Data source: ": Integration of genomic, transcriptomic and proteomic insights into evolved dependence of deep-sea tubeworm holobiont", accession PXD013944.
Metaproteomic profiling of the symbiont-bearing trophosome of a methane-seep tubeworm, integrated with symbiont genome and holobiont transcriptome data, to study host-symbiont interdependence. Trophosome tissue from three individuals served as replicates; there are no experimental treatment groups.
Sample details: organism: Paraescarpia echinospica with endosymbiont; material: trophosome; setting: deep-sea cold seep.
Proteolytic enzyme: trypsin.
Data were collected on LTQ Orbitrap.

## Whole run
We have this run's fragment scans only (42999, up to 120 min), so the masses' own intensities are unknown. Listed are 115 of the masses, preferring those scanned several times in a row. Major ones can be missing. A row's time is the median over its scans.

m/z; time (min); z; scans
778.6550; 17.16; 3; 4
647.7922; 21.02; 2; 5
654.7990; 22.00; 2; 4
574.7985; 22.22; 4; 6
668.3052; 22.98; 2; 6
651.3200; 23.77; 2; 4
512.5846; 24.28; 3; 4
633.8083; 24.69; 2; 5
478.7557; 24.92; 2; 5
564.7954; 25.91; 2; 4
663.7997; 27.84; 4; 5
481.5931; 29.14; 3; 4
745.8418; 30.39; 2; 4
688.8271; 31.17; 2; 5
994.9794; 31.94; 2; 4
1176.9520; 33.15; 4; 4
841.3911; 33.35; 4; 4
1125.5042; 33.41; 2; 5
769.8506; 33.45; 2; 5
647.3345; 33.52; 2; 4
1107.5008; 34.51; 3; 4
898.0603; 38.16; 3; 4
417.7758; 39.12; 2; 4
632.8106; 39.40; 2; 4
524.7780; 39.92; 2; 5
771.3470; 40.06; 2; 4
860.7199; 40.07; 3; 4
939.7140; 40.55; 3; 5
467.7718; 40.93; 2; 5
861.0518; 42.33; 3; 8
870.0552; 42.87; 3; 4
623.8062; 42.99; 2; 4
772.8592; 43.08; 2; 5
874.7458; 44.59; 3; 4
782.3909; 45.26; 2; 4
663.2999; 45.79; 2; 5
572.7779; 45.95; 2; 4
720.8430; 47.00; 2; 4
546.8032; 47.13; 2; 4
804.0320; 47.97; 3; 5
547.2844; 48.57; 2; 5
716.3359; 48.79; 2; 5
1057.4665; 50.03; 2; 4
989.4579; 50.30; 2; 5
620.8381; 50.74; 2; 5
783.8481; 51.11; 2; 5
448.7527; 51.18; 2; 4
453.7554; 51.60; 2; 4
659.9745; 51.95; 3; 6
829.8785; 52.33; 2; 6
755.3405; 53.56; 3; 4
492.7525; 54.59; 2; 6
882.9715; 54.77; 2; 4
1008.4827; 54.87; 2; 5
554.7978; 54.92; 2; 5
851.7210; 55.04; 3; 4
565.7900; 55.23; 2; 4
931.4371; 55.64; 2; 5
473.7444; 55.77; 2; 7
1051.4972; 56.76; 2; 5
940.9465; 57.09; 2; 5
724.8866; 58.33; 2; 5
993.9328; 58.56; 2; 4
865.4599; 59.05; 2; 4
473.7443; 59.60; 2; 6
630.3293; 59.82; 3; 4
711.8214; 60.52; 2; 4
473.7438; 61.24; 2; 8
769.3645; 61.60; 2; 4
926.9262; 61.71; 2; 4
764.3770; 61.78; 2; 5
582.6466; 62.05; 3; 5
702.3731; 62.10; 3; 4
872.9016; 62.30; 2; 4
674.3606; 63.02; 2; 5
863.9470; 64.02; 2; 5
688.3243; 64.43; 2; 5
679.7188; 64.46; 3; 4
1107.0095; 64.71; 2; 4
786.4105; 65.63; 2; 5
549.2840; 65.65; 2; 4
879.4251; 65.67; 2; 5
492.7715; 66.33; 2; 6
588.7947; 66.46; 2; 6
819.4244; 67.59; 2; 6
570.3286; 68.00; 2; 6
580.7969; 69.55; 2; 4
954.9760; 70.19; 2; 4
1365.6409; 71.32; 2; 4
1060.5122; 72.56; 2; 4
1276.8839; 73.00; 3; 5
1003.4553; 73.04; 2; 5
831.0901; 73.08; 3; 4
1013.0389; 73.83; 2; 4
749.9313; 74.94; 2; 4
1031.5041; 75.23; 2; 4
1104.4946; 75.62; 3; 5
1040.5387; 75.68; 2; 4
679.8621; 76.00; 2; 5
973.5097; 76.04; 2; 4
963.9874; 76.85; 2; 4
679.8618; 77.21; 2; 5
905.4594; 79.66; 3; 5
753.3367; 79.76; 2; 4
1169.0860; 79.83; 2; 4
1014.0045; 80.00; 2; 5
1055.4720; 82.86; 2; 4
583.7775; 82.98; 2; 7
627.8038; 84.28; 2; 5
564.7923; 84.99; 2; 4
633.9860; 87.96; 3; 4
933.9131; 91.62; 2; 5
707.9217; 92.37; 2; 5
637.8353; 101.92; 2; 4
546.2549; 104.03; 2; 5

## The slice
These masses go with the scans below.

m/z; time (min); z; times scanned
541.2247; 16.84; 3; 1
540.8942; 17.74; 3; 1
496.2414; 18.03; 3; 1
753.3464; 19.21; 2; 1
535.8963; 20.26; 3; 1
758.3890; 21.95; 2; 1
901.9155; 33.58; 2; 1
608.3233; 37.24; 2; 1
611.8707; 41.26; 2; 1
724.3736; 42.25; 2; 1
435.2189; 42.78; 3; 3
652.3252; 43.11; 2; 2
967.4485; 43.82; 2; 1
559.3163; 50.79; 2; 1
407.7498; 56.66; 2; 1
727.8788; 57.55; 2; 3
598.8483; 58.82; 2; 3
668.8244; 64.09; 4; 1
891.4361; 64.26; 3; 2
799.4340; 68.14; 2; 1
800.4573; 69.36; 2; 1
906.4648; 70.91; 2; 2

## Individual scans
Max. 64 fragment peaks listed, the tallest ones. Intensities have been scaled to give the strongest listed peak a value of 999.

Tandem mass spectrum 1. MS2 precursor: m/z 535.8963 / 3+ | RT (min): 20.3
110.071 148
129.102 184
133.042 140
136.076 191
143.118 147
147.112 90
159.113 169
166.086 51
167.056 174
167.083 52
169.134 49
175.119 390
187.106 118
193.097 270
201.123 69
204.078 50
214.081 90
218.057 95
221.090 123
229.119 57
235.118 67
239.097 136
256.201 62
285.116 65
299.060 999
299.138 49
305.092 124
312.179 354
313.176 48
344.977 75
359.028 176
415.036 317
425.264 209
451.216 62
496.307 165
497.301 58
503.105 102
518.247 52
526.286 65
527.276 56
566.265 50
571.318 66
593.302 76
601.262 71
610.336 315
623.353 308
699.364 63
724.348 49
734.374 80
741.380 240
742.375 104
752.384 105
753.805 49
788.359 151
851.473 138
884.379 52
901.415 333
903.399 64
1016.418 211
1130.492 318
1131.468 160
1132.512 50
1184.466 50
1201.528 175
Interpreted peaks: 175.119 (y(1) +R), 312.179 (y(2) +H), 425.264 (y(3) +I), 496.307 (y(4) +A), 610.336 (y(5) +N), 741.380 (y(6) +M), 901.415 (y(7) +C(cam)), 451.216 (y(7)++), 1130.492 (y(9) +ND), 1201.528 (y(10) +A), 601.262 (y(10)++), 187.106 (b(2) +VS), 724.348 (y(6)-NH3), 884.379 (y(7)-NH3), 159.113 (a(2)), 305.092 (SGC(cam) internal), 110.071 (imm. H), 133.042 (imm. C(cam))
Candidate peptides: {"VSGC(cam)ANDC(cam)MNAIHR isolated at M+1": "confident"}

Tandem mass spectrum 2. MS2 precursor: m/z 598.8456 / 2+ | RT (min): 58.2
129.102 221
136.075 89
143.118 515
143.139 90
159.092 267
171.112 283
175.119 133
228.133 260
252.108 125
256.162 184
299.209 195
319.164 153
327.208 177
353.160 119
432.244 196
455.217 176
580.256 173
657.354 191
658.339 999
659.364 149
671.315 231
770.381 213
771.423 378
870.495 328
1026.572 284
Interpreted peaks: 319.164 (y(3) +N(deam)GK), 432.244 (y(4) +L), 658.339 (y(6) +PE), 771.423 (y(7) +L), 870.495 (y(8) +V), 1026.572 (y(10) +GV), 171.112 (b(2) +AV), 228.133 (b(3) +G), 327.208 (b(4) +V), 129.102 (y(1)-H2O), 143.118 (a(2)), 299.209 (a(4))
Candidate peptides: {"AVGVVLPELN(deam)GK": "probable"}

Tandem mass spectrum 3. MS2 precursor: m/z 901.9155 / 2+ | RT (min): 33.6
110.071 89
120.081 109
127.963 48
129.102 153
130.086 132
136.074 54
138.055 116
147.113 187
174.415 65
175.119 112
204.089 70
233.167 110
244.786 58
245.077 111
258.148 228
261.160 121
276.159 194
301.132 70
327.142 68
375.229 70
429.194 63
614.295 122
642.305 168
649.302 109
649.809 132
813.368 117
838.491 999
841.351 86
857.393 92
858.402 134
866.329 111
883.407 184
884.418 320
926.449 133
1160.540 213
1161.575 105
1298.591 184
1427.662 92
Interpreted peaks: 147.113 (y(1) +K), 276.159 (y(2) +E), 375.229 (y(3) +V), 1160.540 (y(10)), 649.302 (y(11)++ +H), 261.160 (b(2) +FL), 642.305 (b(5) +DEH), 813.368 (b(7) +GN), 926.449 (b(8) +L), 1298.591 (b(11) +QED), 130.086 (y(1)-NH3), 258.148 (y(2)-H2O), 858.402 (y(7)-H2O), 233.167 (a(2)), 110.071 (imm. H), 120.081 (imm. F), 649.809 (y(11)++ isotope)
Candidate peptides: {"FLDEHGNLQEDEVEK isolated at M+1": "confident"}

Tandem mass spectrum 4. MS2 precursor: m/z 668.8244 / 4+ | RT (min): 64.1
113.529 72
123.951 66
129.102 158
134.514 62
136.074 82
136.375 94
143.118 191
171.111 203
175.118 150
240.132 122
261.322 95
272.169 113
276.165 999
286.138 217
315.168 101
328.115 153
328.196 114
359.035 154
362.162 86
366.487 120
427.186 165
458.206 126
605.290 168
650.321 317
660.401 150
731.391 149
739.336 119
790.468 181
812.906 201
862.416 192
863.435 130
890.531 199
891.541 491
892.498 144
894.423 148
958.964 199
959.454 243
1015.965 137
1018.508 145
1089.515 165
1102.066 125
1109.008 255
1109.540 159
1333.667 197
Interpreted peaks: 175.118 (y(1) +R), 276.165 (y(2) +T), 605.290 (y(5) +DVD), 862.416 (y(7) +EK), 1018.508 (y(9) +GV), 812.906 (y(14)++), 894.423 (y(15)++ +Y), 958.964 (y(16)++ +E), 739.336 (y(19)+++ +DAL), 171.111 (b(2) +LG), 286.138 (b(3) +D), 143.118 (a(2)), 136.074 (imm. Y)
Candidate peptides: {"LGDGLDALEYYKEDAGVEKDVDTR isolated at M+1": "probable"}

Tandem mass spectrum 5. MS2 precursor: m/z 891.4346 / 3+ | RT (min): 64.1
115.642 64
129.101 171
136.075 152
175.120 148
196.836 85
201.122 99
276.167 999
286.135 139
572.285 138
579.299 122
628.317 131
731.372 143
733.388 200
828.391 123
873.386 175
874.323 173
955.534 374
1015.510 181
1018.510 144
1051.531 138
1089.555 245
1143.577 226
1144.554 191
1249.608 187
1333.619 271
Interpreted peaks: 175.120 (y(1) +R), 276.167 (y(2) +T), 733.388 (y(6)), 1018.510 (y(9) +GVE), 1089.555 (y(10) +A), 1333.619 (y(12) +ED), 731.372 (y(13)++ +K), 1015.510 (y(17)++), 286.135 (b(3) +LGD), 136.075 (imm. Y)
Candidate peptides: {"LGDGLDALEYYKEDAGVEKDVDTR isolated at M+1": "probable"}

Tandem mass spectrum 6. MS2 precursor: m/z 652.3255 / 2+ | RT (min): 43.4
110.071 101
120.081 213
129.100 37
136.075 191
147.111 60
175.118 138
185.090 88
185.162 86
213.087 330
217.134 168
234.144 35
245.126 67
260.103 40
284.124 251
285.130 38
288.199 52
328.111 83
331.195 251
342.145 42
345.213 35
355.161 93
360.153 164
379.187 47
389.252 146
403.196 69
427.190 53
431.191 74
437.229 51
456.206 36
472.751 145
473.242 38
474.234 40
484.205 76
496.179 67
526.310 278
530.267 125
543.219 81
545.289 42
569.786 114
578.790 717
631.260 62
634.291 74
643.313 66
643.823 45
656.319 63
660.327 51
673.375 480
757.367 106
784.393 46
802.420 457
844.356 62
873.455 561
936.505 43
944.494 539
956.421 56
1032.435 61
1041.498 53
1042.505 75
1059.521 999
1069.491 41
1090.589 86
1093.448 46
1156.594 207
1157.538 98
Interpreted peaks: 175.118 (y(1) +R), 288.199 (y(2) +I), 389.252 (y(3) +T), 526.310 (y(4) +H), 673.375 (y(5) +F), 802.420 (y(6) +E), 873.455 (y(7) +A), 437.229 (y(7)++), 944.494 (y(8) +A), 472.751 (y(8)++), 1059.521 (y(9) +D), 530.267 (y(9)++), 1156.594 (y(10) +P), 578.790 (y(10)++), 245.126 (b(2) +FP), 360.153 (b(3) +D), 431.191 (b(4) +A), 631.260 (b(6) +AE), 1041.498 (y(9)-H2O), 1042.505 (y(9)-NH3), 569.786 (y(10)-H2O++), 342.145 (b(3)-H2O), 217.134 (a(2)), 403.196 (a(4)), 643.313 (parent-H2O++), 643.823 (parent-NH3++), 185.090 (PD-CO internal), 213.087 (PD internal), 284.124 (PDA internal), 355.161 (PDAA internal), 484.205 (PDAAE internal), 110.071 (imm. H), 120.081 (imm. F)
Candidate peptides: {"FPDAAEFHTIR": "confident"}

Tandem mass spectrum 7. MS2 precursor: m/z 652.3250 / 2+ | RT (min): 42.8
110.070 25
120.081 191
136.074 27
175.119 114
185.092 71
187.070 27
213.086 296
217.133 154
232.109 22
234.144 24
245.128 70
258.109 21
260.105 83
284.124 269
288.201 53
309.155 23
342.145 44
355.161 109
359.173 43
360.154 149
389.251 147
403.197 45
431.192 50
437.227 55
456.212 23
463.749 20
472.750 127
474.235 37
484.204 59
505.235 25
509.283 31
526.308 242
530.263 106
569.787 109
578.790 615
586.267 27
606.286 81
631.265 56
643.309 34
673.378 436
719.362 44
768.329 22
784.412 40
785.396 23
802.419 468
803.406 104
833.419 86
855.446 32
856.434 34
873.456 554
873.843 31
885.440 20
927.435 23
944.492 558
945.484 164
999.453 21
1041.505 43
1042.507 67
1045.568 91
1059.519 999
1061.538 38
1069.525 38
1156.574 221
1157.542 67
The same precursor as scan 6. Recurring here: that scan's y(7), y(7)++, y(8), y(8)++, y(9), y(9)++, y(10) and y(10)++.
Interpreted peaks: 175.119 (y(1) +R), 288.201 (y(2) +I), 389.251 (y(3) +T), 526.308 (y(4) +H), 673.378 (y(5) +F), 802.419 (y(6) +E), 873.456 (y(7) +A), 437.227 (y(7)++), 944.492 (y(8) +A), 472.750 (y(8)++), 1059.519 (y(9) +D), 530.263 (y(9)++), 1156.574 (y(10) +P), 578.790 (y(10)++), 245.128 (b(2) +FP), 360.154 (b(3) +D), 431.192 (b(4) +A), 631.265 (b(6) +AE), 509.283 (y(4)-NH3), 784.412 (y(6)-H2O), 785.396 (y(6)-NH3), 855.446 (y(7)-H2O), 856.434 (y(7)-NH3), 463.749 (y(8)-H2O++), 1041.505 (y(9)-H2O), 569.787 (y(10)-H2O++), 342.145 (b(3)-H2O), 217.133 (a(2)), 403.197 (a(4)), 185.092 (PD-CO internal), 187.070 (DA internal), 213.086 (PD internal), 258.109 (DAA internal), 284.124 (PDA internal), 355.161 (PDAA internal), 484.204 (PDAAE internal), 110.070 (imm. H), 120.081 (imm. F)
Candidate peptides: {"FPDAAEFHTIR": "confident"}

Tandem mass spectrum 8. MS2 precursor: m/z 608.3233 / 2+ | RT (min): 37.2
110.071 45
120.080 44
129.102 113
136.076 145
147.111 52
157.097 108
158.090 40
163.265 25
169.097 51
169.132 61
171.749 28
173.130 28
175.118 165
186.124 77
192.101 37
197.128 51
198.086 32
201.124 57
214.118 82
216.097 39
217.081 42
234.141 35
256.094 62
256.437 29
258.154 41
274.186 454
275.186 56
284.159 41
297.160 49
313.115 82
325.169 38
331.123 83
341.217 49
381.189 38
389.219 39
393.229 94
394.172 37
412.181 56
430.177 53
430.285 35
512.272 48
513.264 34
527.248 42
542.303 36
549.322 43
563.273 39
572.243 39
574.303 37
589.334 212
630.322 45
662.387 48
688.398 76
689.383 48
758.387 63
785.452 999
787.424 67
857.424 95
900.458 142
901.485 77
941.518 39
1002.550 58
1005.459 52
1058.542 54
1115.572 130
Interpreted peaks: 175.118 (y(1) +R), 274.186 (y(2) +V), 389.219 (y(3) +D), 589.334 (y(5) +SI), 688.398 (y(6) +V), 785.452 (y(7) +P), 393.229 (y(7)++), 1058.542 (y(10) +GTD), 1115.572 (y(11) +G), 157.097 (b(2) +VG), 214.118 (b(3) +G), 527.248 (b(6) +TDP), 158.090 (y(1)-NH3), 297.160 (b(4)-H2O), 412.181 (b(5)-H2O), 129.102 (a(2)), 186.124 (a(3)), 169.132 (PV-CO internal), 173.130 (SI-CO internal), 197.128 (PV internal), 198.086 (GGT-H2O internal), 201.124 (SI internal), 216.097 (GGT internal), 217.081 (TD internal), 284.159 (PVS internal), 331.123 (GGTD internal), 512.272 (PVSID internal)
Candidate peptides: {"VGGTDPVSIDVR isolated at M+1": "confident"}

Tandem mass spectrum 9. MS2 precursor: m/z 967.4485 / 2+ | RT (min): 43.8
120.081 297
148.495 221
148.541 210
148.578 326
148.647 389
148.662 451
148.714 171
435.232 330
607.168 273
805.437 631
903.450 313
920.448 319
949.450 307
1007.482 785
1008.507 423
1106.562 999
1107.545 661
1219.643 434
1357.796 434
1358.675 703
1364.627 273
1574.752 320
Interpreted peaks: 435.232 (y(3) +PYR), 805.437 (y(7)), 920.448 (y(8) +D), 1007.482 (y(9) +S), 1106.562 (y(10) +V), 1219.643 (y(11) +I), 903.450 (y(8)-NH3), 120.081 (imm. F)
Candidate peptides: {"GEFGC(cam)YIVSDGANKPYR isolated at M+1": "probable"}

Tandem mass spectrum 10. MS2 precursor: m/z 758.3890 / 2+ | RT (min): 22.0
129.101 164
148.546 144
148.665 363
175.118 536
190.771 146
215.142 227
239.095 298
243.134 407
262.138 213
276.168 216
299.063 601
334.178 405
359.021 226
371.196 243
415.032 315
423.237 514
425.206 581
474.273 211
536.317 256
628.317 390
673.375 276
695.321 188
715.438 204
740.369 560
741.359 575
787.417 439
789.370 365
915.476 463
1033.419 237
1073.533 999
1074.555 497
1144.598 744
Interpreted peaks: 175.118 (y(1) +R), 276.168 (y(2) +T), 423.237 (y(3) +F), 536.317 (y(4) +I), 673.375 (y(5) +H), 787.417 (y(6) +N), 915.476 (y(7) +Q), 1073.533 (y(9) +GT), 1144.598 (y(10) +A), 243.134 (b(2) +IE), 371.196 (b(3) +Q), 628.317 (y(11)-NH3++), 425.206 (b(4)-NH3), 215.142 (a(2))
Candidate peptides: {"IEQAGTQNHIFTR isolated at M+1": "confident"}

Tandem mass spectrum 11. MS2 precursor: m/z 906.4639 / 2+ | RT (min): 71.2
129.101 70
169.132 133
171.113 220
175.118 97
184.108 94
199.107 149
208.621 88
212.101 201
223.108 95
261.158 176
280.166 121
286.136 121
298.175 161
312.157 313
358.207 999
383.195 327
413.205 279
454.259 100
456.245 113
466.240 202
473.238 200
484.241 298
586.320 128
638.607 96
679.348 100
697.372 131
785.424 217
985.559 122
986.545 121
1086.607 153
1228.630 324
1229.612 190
Interpreted peaks: 261.158 (y(2) +NK), 358.207 (y(3) +P), 473.238 (y(4) +D), 586.320 (y(5) +L), 785.424 (y(7) +AQ), 1228.630 (y(11)), 199.107 (b(2) +TP), 298.175 (b(3) +V), 413.205 (b(4) +D), 484.241 (b(5) +A), 129.101 (y(1)-H2O), 280.166 (b(3)-H2O), 679.348 (b(7)-H2O), 171.113 (a(2)), 456.245 (a(5)), 312.157 (PVD internal), 383.195 (PVDA internal)
Candidate peptides: {"TPVDAVNESIAQLDPNK isolated at M+1": "confident"}

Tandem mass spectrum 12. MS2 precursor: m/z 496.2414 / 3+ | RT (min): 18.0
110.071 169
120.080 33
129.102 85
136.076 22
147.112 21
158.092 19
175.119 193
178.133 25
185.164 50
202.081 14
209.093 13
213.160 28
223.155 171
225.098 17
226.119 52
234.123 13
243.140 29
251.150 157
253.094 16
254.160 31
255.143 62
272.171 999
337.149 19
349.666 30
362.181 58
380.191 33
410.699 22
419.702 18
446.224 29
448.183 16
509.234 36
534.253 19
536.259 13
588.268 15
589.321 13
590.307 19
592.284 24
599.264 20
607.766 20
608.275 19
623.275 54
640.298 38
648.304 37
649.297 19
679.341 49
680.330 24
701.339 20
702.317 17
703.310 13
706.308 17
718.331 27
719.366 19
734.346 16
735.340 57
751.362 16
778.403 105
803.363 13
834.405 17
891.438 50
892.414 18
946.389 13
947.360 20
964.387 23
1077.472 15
Interpreted peaks: 175.119 (y(1) +R), 272.171 (y(2) +P), 648.304 (y(5) +NFD), 735.340 (y(6) +S), 251.150 (b(2) +HL), 380.191 (b(3) +E), 509.234 (b(4) +E), 623.275 (b(5) +N), 751.362 (b(6) +K), 419.702 (b(7)++ +S), 607.766 (b(10)++ +NFD), 158.092 (y(1)-NH3), 254.160 (y(2)-H2O), 255.143 (y(2)-NH3), 362.181 (b(3)-H2O), 734.346 (b(6)-NH3), 410.699 (b(7)-H2O++), 599.264 (b(10)-NH3++), 223.155 (a(2)), 202.081 (SN internal), 110.071 (imm. H), 120.080 (imm. F)
Candidate peptides: {"HLEENKSNFDPR isolated at M+1": "confident"}

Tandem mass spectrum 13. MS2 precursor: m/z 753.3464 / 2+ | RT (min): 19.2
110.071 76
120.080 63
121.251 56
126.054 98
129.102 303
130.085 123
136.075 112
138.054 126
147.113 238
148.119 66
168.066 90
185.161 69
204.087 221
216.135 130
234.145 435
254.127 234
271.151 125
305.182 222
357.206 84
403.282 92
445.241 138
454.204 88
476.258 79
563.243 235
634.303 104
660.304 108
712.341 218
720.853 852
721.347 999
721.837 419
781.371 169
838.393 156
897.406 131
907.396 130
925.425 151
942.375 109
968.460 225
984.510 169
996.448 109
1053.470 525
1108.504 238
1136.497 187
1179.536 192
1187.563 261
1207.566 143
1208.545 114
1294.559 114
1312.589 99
Interpreted peaks: 147.113 (y(1) +K), 234.145 (y(2) +S), 305.182 (y(3) +A), 271.151 (b(2) +NR), 634.303 (b(5) +YEA), 781.371 (b(6) +F), 838.393 (b(7) +G), 925.425 (b(8) +S), 996.448 (b(9) +A), 1053.470 (b(10) +G), 129.102 (y(1)-H2O), 130.085 (y(1)-NH3), 216.135 (y(2)-H2O), 445.241 (y(5)-CH4SO), 563.243 (y(6)-NH3), 254.127 (b(2)-NH3), 907.396 (b(8)-H2O), 454.204 (b(8)-H2O++), 968.460 (a(9)), 120.080 (imm. F), 136.075 (imm. Y)
Candidate peptides: {"NRYEAFGSAGM(ox)ASK isolated at M+1": "confident"}

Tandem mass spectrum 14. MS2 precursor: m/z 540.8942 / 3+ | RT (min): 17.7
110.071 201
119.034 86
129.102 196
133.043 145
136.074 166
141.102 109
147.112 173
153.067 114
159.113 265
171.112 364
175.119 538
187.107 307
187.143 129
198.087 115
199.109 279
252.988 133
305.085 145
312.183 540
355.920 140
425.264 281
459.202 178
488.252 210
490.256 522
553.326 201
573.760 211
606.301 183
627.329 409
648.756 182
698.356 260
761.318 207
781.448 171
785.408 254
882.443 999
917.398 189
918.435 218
Interpreted peaks: 175.119 (y(1) +R), 312.183 (y(2) +H), 425.264 (y(3) +I), 917.398 (y(7)), 459.202 (y(7)++), 761.318 (y(13)++), 187.107 (b(2) +VS), 159.113 (a(2)), 110.071 (imm. H), 133.043 (imm. C(cam))
Candidate peptides: {"VSGC(cam)ANDC(cam)M(ox)NAIHR": "likely"}

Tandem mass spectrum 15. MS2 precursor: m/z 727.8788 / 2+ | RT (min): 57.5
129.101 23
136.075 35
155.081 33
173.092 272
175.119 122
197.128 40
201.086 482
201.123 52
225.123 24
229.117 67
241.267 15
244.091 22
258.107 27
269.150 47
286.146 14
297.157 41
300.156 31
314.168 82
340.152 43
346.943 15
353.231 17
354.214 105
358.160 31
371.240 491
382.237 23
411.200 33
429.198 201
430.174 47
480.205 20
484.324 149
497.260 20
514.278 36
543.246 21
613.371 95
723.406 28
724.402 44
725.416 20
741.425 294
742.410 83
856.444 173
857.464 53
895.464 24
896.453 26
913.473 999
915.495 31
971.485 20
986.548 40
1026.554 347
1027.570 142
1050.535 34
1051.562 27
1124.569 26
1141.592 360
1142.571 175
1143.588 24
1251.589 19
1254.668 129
Interpreted peaks: 175.119 (y(1) +R), 371.240 (y(3) +PV), 484.324 (y(4) +I), 613.371 (y(5) +E), 741.425 (y(6) +Q), 856.444 (y(7) +D), 913.473 (y(8) +G), 1026.554 (y(9) +I), 1141.592 (y(10) +D), 1254.668 (y(11) +L), 201.086 (b(2) +AE), 314.168 (b(3) +L), 429.198 (b(4) +D), 353.231 (y(3)-H2O), 354.214 (y(3)-NH3), 723.406 (y(6)-H2O), 724.402 (y(6)-NH3), 895.464 (y(8)-H2O), 896.453 (y(8)-NH3), 1124.569 (y(10)-NH3), 173.092 (a(2)), 197.128 (PV internal), 201.123 (LD-CO internal), 229.117 (LD internal), 244.091 (DQ internal), 258.107 (QE internal), 340.152 (ELD-H2O internal), 358.160 (ELD internal)
Candidate peptides: {"AELDIGDQEIPVR": "confident"}

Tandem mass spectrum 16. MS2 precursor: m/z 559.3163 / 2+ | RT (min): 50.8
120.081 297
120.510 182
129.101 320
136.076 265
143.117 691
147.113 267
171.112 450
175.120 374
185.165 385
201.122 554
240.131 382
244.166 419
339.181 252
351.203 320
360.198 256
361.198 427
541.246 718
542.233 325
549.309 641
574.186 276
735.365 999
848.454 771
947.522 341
Interpreted peaks: 147.113 (y(1) +K), 351.203 (y(3) +FG), 549.309 (y(5) +PT), 735.365 (y(7) +GE), 848.454 (y(8) +I), 947.522 (y(9) +V), 171.112 (b(2) +GI), 129.101 (y(1)-H2O), 143.117 (a(2)), 120.081 (imm. F)
Candidate peptides: {"GIVIGEPTFGK": "confident"}

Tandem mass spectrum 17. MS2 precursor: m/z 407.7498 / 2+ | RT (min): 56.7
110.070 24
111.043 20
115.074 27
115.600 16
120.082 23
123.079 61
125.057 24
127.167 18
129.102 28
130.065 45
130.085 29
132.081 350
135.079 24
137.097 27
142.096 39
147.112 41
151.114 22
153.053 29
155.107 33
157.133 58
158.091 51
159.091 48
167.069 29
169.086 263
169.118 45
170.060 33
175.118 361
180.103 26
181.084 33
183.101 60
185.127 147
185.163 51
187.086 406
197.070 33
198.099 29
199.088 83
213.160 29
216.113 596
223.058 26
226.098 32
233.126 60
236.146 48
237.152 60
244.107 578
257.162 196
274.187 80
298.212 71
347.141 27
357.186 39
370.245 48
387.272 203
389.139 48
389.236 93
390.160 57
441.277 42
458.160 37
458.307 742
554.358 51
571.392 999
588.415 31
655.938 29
Interpreted peaks: 175.118 (y(1) +R), 274.187 (y(2) +V), 387.272 (y(3) +I), 458.307 (y(4) +A), 571.392 (y(5) +L), 244.107 (b(2) +GW), 357.186 (b(3) +L), 158.091 (y(1)-NH3), 257.162 (y(2)-NH3), 370.245 (y(3)-NH3), 441.277 (y(4)-NH3), 554.358 (y(5)-NH3), 226.098 (b(2)-H2O), 216.113 (a(2)), 157.133 (LA-CO internal), 185.127 (LA internal), 185.163 (IV-CO internal), 213.160 (IV internal), 298.212 (LAI internal), 159.091 (imm. W)
Candidate peptides: {"GWLAIVR": "probable"}

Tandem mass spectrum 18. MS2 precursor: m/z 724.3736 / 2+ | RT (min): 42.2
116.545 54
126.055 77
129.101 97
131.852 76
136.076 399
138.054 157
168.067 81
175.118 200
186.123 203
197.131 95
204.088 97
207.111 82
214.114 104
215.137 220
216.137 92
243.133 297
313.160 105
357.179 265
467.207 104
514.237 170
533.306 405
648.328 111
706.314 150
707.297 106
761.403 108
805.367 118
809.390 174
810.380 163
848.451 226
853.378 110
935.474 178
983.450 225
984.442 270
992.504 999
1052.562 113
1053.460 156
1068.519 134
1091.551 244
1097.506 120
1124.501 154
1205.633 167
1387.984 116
Interpreted peaks: 175.118 (y(1) +R), 533.306 (y(5)), 648.328 (y(6) +N(deam)), 761.403 (y(7) +L), 848.451 (y(8) +S), 935.474 (y(9) +S), 992.504 (y(10) +G), 1091.551 (y(11) +V), 1205.633 (y(12) +N), 243.133 (b(2) +LE), 357.179 (b(3) +N), 215.137 (a(2))
Candidate peptides: {"LENVGSSLN(deam)TGSLR": "confident"}

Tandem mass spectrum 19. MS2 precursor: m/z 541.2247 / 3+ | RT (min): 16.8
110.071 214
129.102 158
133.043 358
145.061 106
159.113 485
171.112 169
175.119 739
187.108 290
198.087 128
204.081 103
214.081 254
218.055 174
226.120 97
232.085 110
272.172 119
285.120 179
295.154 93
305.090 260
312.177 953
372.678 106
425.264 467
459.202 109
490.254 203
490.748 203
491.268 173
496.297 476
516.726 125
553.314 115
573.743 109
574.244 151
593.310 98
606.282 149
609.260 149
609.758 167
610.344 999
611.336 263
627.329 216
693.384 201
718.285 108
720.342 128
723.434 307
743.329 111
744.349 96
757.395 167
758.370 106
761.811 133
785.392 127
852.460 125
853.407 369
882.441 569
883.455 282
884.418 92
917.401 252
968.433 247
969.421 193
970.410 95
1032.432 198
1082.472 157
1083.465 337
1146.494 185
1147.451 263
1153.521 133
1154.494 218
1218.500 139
Interpreted peaks: 175.119 (y(1) +R), 312.177 (y(2) +H), 425.264 (y(3) +I), 496.297 (y(4) +A), 610.344 (y(5) +N), 917.401 (y(7) +C(cam)M(ox)), 459.202 (y(7)++), 1032.432 (y(8) +D), 516.726 (y(8)++), 1147.451 (y(9) +N(deam)), 574.244 (y(9)++), 1218.500 (y(10) +A), 609.758 (y(10)++), 718.285 (y(12)++ +GC(cam)), 187.108 (b(2) +VS), 295.154 (y(2)-NH3), 593.310 (y(5)-NH3), 853.407 (y(7)-CH4SO), 968.433 (y(8)-CH4SO), 1083.465 (y(9)-CH4SO), 1154.494 (y(10)-CH4SO), 226.120 (b(3)-H2O), 159.113 (a(2)), 145.061 (SG internal), 305.090 (SGC(cam) internal), 110.071 (imm. H), 133.043 (imm. C(cam))
Candidate peptides: {"VSGC(cam)AN(deam)DC(cam)M(ox)NAIHR": "likely", "VSGC(cam)ANDC(cam)M(ox)NAIHR isolated at M+1": "unlikely"}

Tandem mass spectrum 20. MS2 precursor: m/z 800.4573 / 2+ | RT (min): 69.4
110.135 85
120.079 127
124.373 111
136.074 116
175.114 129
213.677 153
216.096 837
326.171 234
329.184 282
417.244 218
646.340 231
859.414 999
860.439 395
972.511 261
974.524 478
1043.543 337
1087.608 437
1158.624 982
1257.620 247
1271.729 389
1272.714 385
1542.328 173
Interpreted peaks: 646.340 (y(6)), 974.524 (y(9) +NTL), 1087.608 (y(10) +L), 1271.729 (y(12) +LA), 216.096 (b(2) +SQ), 329.184 (b(3) +I)
Candidate peptides: {"SQILALNTLGVSEVR": "probable"}

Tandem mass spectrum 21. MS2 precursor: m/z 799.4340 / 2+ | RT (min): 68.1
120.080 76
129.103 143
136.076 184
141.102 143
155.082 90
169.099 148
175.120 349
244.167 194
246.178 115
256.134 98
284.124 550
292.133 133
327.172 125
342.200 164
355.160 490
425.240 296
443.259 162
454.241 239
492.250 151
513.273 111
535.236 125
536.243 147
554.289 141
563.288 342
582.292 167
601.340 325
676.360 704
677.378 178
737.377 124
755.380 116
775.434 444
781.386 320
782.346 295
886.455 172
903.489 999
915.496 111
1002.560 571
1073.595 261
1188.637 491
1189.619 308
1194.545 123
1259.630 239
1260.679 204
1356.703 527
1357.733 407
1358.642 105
Interpreted peaks: 175.120 (y(1) +R), 492.250 (y(4) +TTD), 563.288 (y(5) +A), 676.360 (y(6) +L), 775.434 (y(7) +V), 903.489 (y(8) +Q), 1002.560 (y(9) +V), 1073.595 (y(10) +A), 1188.637 (y(11) +D), 1356.703 (y(13) +PA), 886.455 (y(8)-NH3), 141.102 (PA-CO internal), 169.099 (PA internal), 284.124 (PAD internal), 355.160 (PADA internal), 582.292 (PADAVQ internal)
Candidate peptides: {"AGLPADAVQVLATTDR": "confident"}

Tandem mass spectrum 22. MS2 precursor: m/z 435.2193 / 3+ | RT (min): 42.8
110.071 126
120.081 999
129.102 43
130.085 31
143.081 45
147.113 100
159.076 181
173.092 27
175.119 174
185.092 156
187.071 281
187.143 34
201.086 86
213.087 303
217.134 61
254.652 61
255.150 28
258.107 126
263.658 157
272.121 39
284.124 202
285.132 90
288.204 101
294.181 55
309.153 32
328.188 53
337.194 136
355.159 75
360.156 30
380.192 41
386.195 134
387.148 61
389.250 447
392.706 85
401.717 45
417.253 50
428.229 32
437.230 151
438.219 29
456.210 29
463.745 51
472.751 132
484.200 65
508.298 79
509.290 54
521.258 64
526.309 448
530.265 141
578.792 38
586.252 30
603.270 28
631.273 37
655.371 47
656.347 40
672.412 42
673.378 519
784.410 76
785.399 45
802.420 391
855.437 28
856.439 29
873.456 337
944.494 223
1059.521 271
Same neutral mass as scan 6, at another charge. Shared peaks include that scan's y(6), y(7), y(7)++, y(8), y(8)++, y(9), y(9)++ and y(10)++.
Interpreted peaks: 175.119 (y(1) +R), 288.204 (y(2) +I), 389.250 (y(3) +T), 526.309 (y(4) +H), 263.658 (y(4)++), 673.378 (y(5) +F), 337.194 (y(5)++), 802.420 (y(6) +E), 401.717 (y(6)++), 873.456 (y(7) +A), 437.230 (y(7)++), 944.494 (y(8) +A), 472.751 (y(8)++), 1059.521 (y(9) +D), 530.265 (y(9)++), 578.792 (y(10)++ +P), 386.195 (y(10)+++), 360.156 (b(3) +FPD), 631.273 (b(6) +AAE), 508.298 (y(4)-H2O), 254.652 (y(4)-H2O++), 655.371 (y(5)-H2O), 656.347 (y(5)-NH3), 328.188 (y(5)-H2O++), 784.410 (y(6)-H2O), 785.399 (y(6)-NH3), 392.706 (y(6)-H2O++), 856.439 (y(7)-NH3), 428.229 (y(7)-H2O++), 463.745 (y(8)-H2O++), 521.258 (y(9)-H2O++), 217.134 (a(2)), 143.081 (AA internal), 159.076 (DA-CO internal), 173.092 (AE-CO internal), 185.092 (PD-CO internal), 187.071 (DA internal), 201.086 (AE internal), 213.087 (PD internal), 258.107 (DAA internal), 284.124 (PDA internal), 285.132 (FH internal), 355.159 (PDAA internal), 387.148 (DAAE internal), 484.200 (PDAAE internal), 110.071 (imm. H), 120.081 (imm. F)
Candidate peptides: {"FPDAAEFHTIR": "confident"}

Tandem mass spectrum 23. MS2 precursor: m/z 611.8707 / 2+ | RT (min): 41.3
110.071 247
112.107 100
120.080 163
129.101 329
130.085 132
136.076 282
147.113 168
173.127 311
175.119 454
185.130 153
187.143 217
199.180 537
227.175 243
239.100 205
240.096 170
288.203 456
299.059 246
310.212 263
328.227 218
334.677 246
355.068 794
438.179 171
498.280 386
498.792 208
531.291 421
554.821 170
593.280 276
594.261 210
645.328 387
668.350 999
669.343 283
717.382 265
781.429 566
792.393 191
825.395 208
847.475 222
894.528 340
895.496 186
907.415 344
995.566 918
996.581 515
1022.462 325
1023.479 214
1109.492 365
Interpreted peaks: 175.119 (y(1) +R), 288.203 (y(2) +I), 531.291 (y(4) +EN), 668.350 (y(5) +H), 334.677 (y(5)++), 781.429 (y(6) +L), 894.528 (y(7) +L), 995.566 (y(8) +T), 498.280 (y(8)++), 554.821 (y(9)++ +L), 227.175 (b(2) +IL), 328.227 (b(3) +T), 310.212 (b(3)-H2O), 199.180 (a(2)), 110.071 (imm. H)
Candidate peptides: {"ILTLLHENIR isolated at M+1": "confident"}

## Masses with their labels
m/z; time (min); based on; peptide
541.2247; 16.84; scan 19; VSGC(cam)AN(deam)DC(cam)M(ox)NAIHR (uncertain)
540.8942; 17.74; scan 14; VSGC(cam)ANDC(cam)M(ox)NAIHR (uncertain)
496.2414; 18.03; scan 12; HLEENKSNFDPR isolated at M+1
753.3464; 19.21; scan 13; NRYEAFGSAGM(ox)ASK isolated at M+1
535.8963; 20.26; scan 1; VSGC(cam)ANDC(cam)MNAIHR isolated at M+1
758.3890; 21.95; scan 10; IEQAGTQNHIFTR isolated at M+1
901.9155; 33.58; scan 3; FLDEHGNLQEDEVEK isolated at M+1
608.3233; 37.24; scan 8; VGGTDPVSIDVR isolated at M+1
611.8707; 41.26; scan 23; ILTLLHENIR isolated at M+1
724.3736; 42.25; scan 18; LENVGSSLN(deam)TGSLR
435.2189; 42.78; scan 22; FPDAAEFHTIR
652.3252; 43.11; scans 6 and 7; FPDAAEFHTIR
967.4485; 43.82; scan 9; GEFGC(cam)YIVSDGANKPYR isolated at M+1
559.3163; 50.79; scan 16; GIVIGEPTFGK
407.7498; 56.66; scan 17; GWLAIVR
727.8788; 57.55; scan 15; AELDIGDQEIPVR
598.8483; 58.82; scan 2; AVGVVLPELN(deam)GK
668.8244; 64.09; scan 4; LGDGLDALEYYKEDAGVEKDVDTR isolated at M+1
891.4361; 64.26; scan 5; LGDGLDALEYYKEDAGVEKDVDTR isolated at M+1
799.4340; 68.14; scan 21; AGLPADAVQVLATTDR
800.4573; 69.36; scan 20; SQILALNTLGVSEVR
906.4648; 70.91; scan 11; TPVDAVNESIAQLDPNK isolated at M+1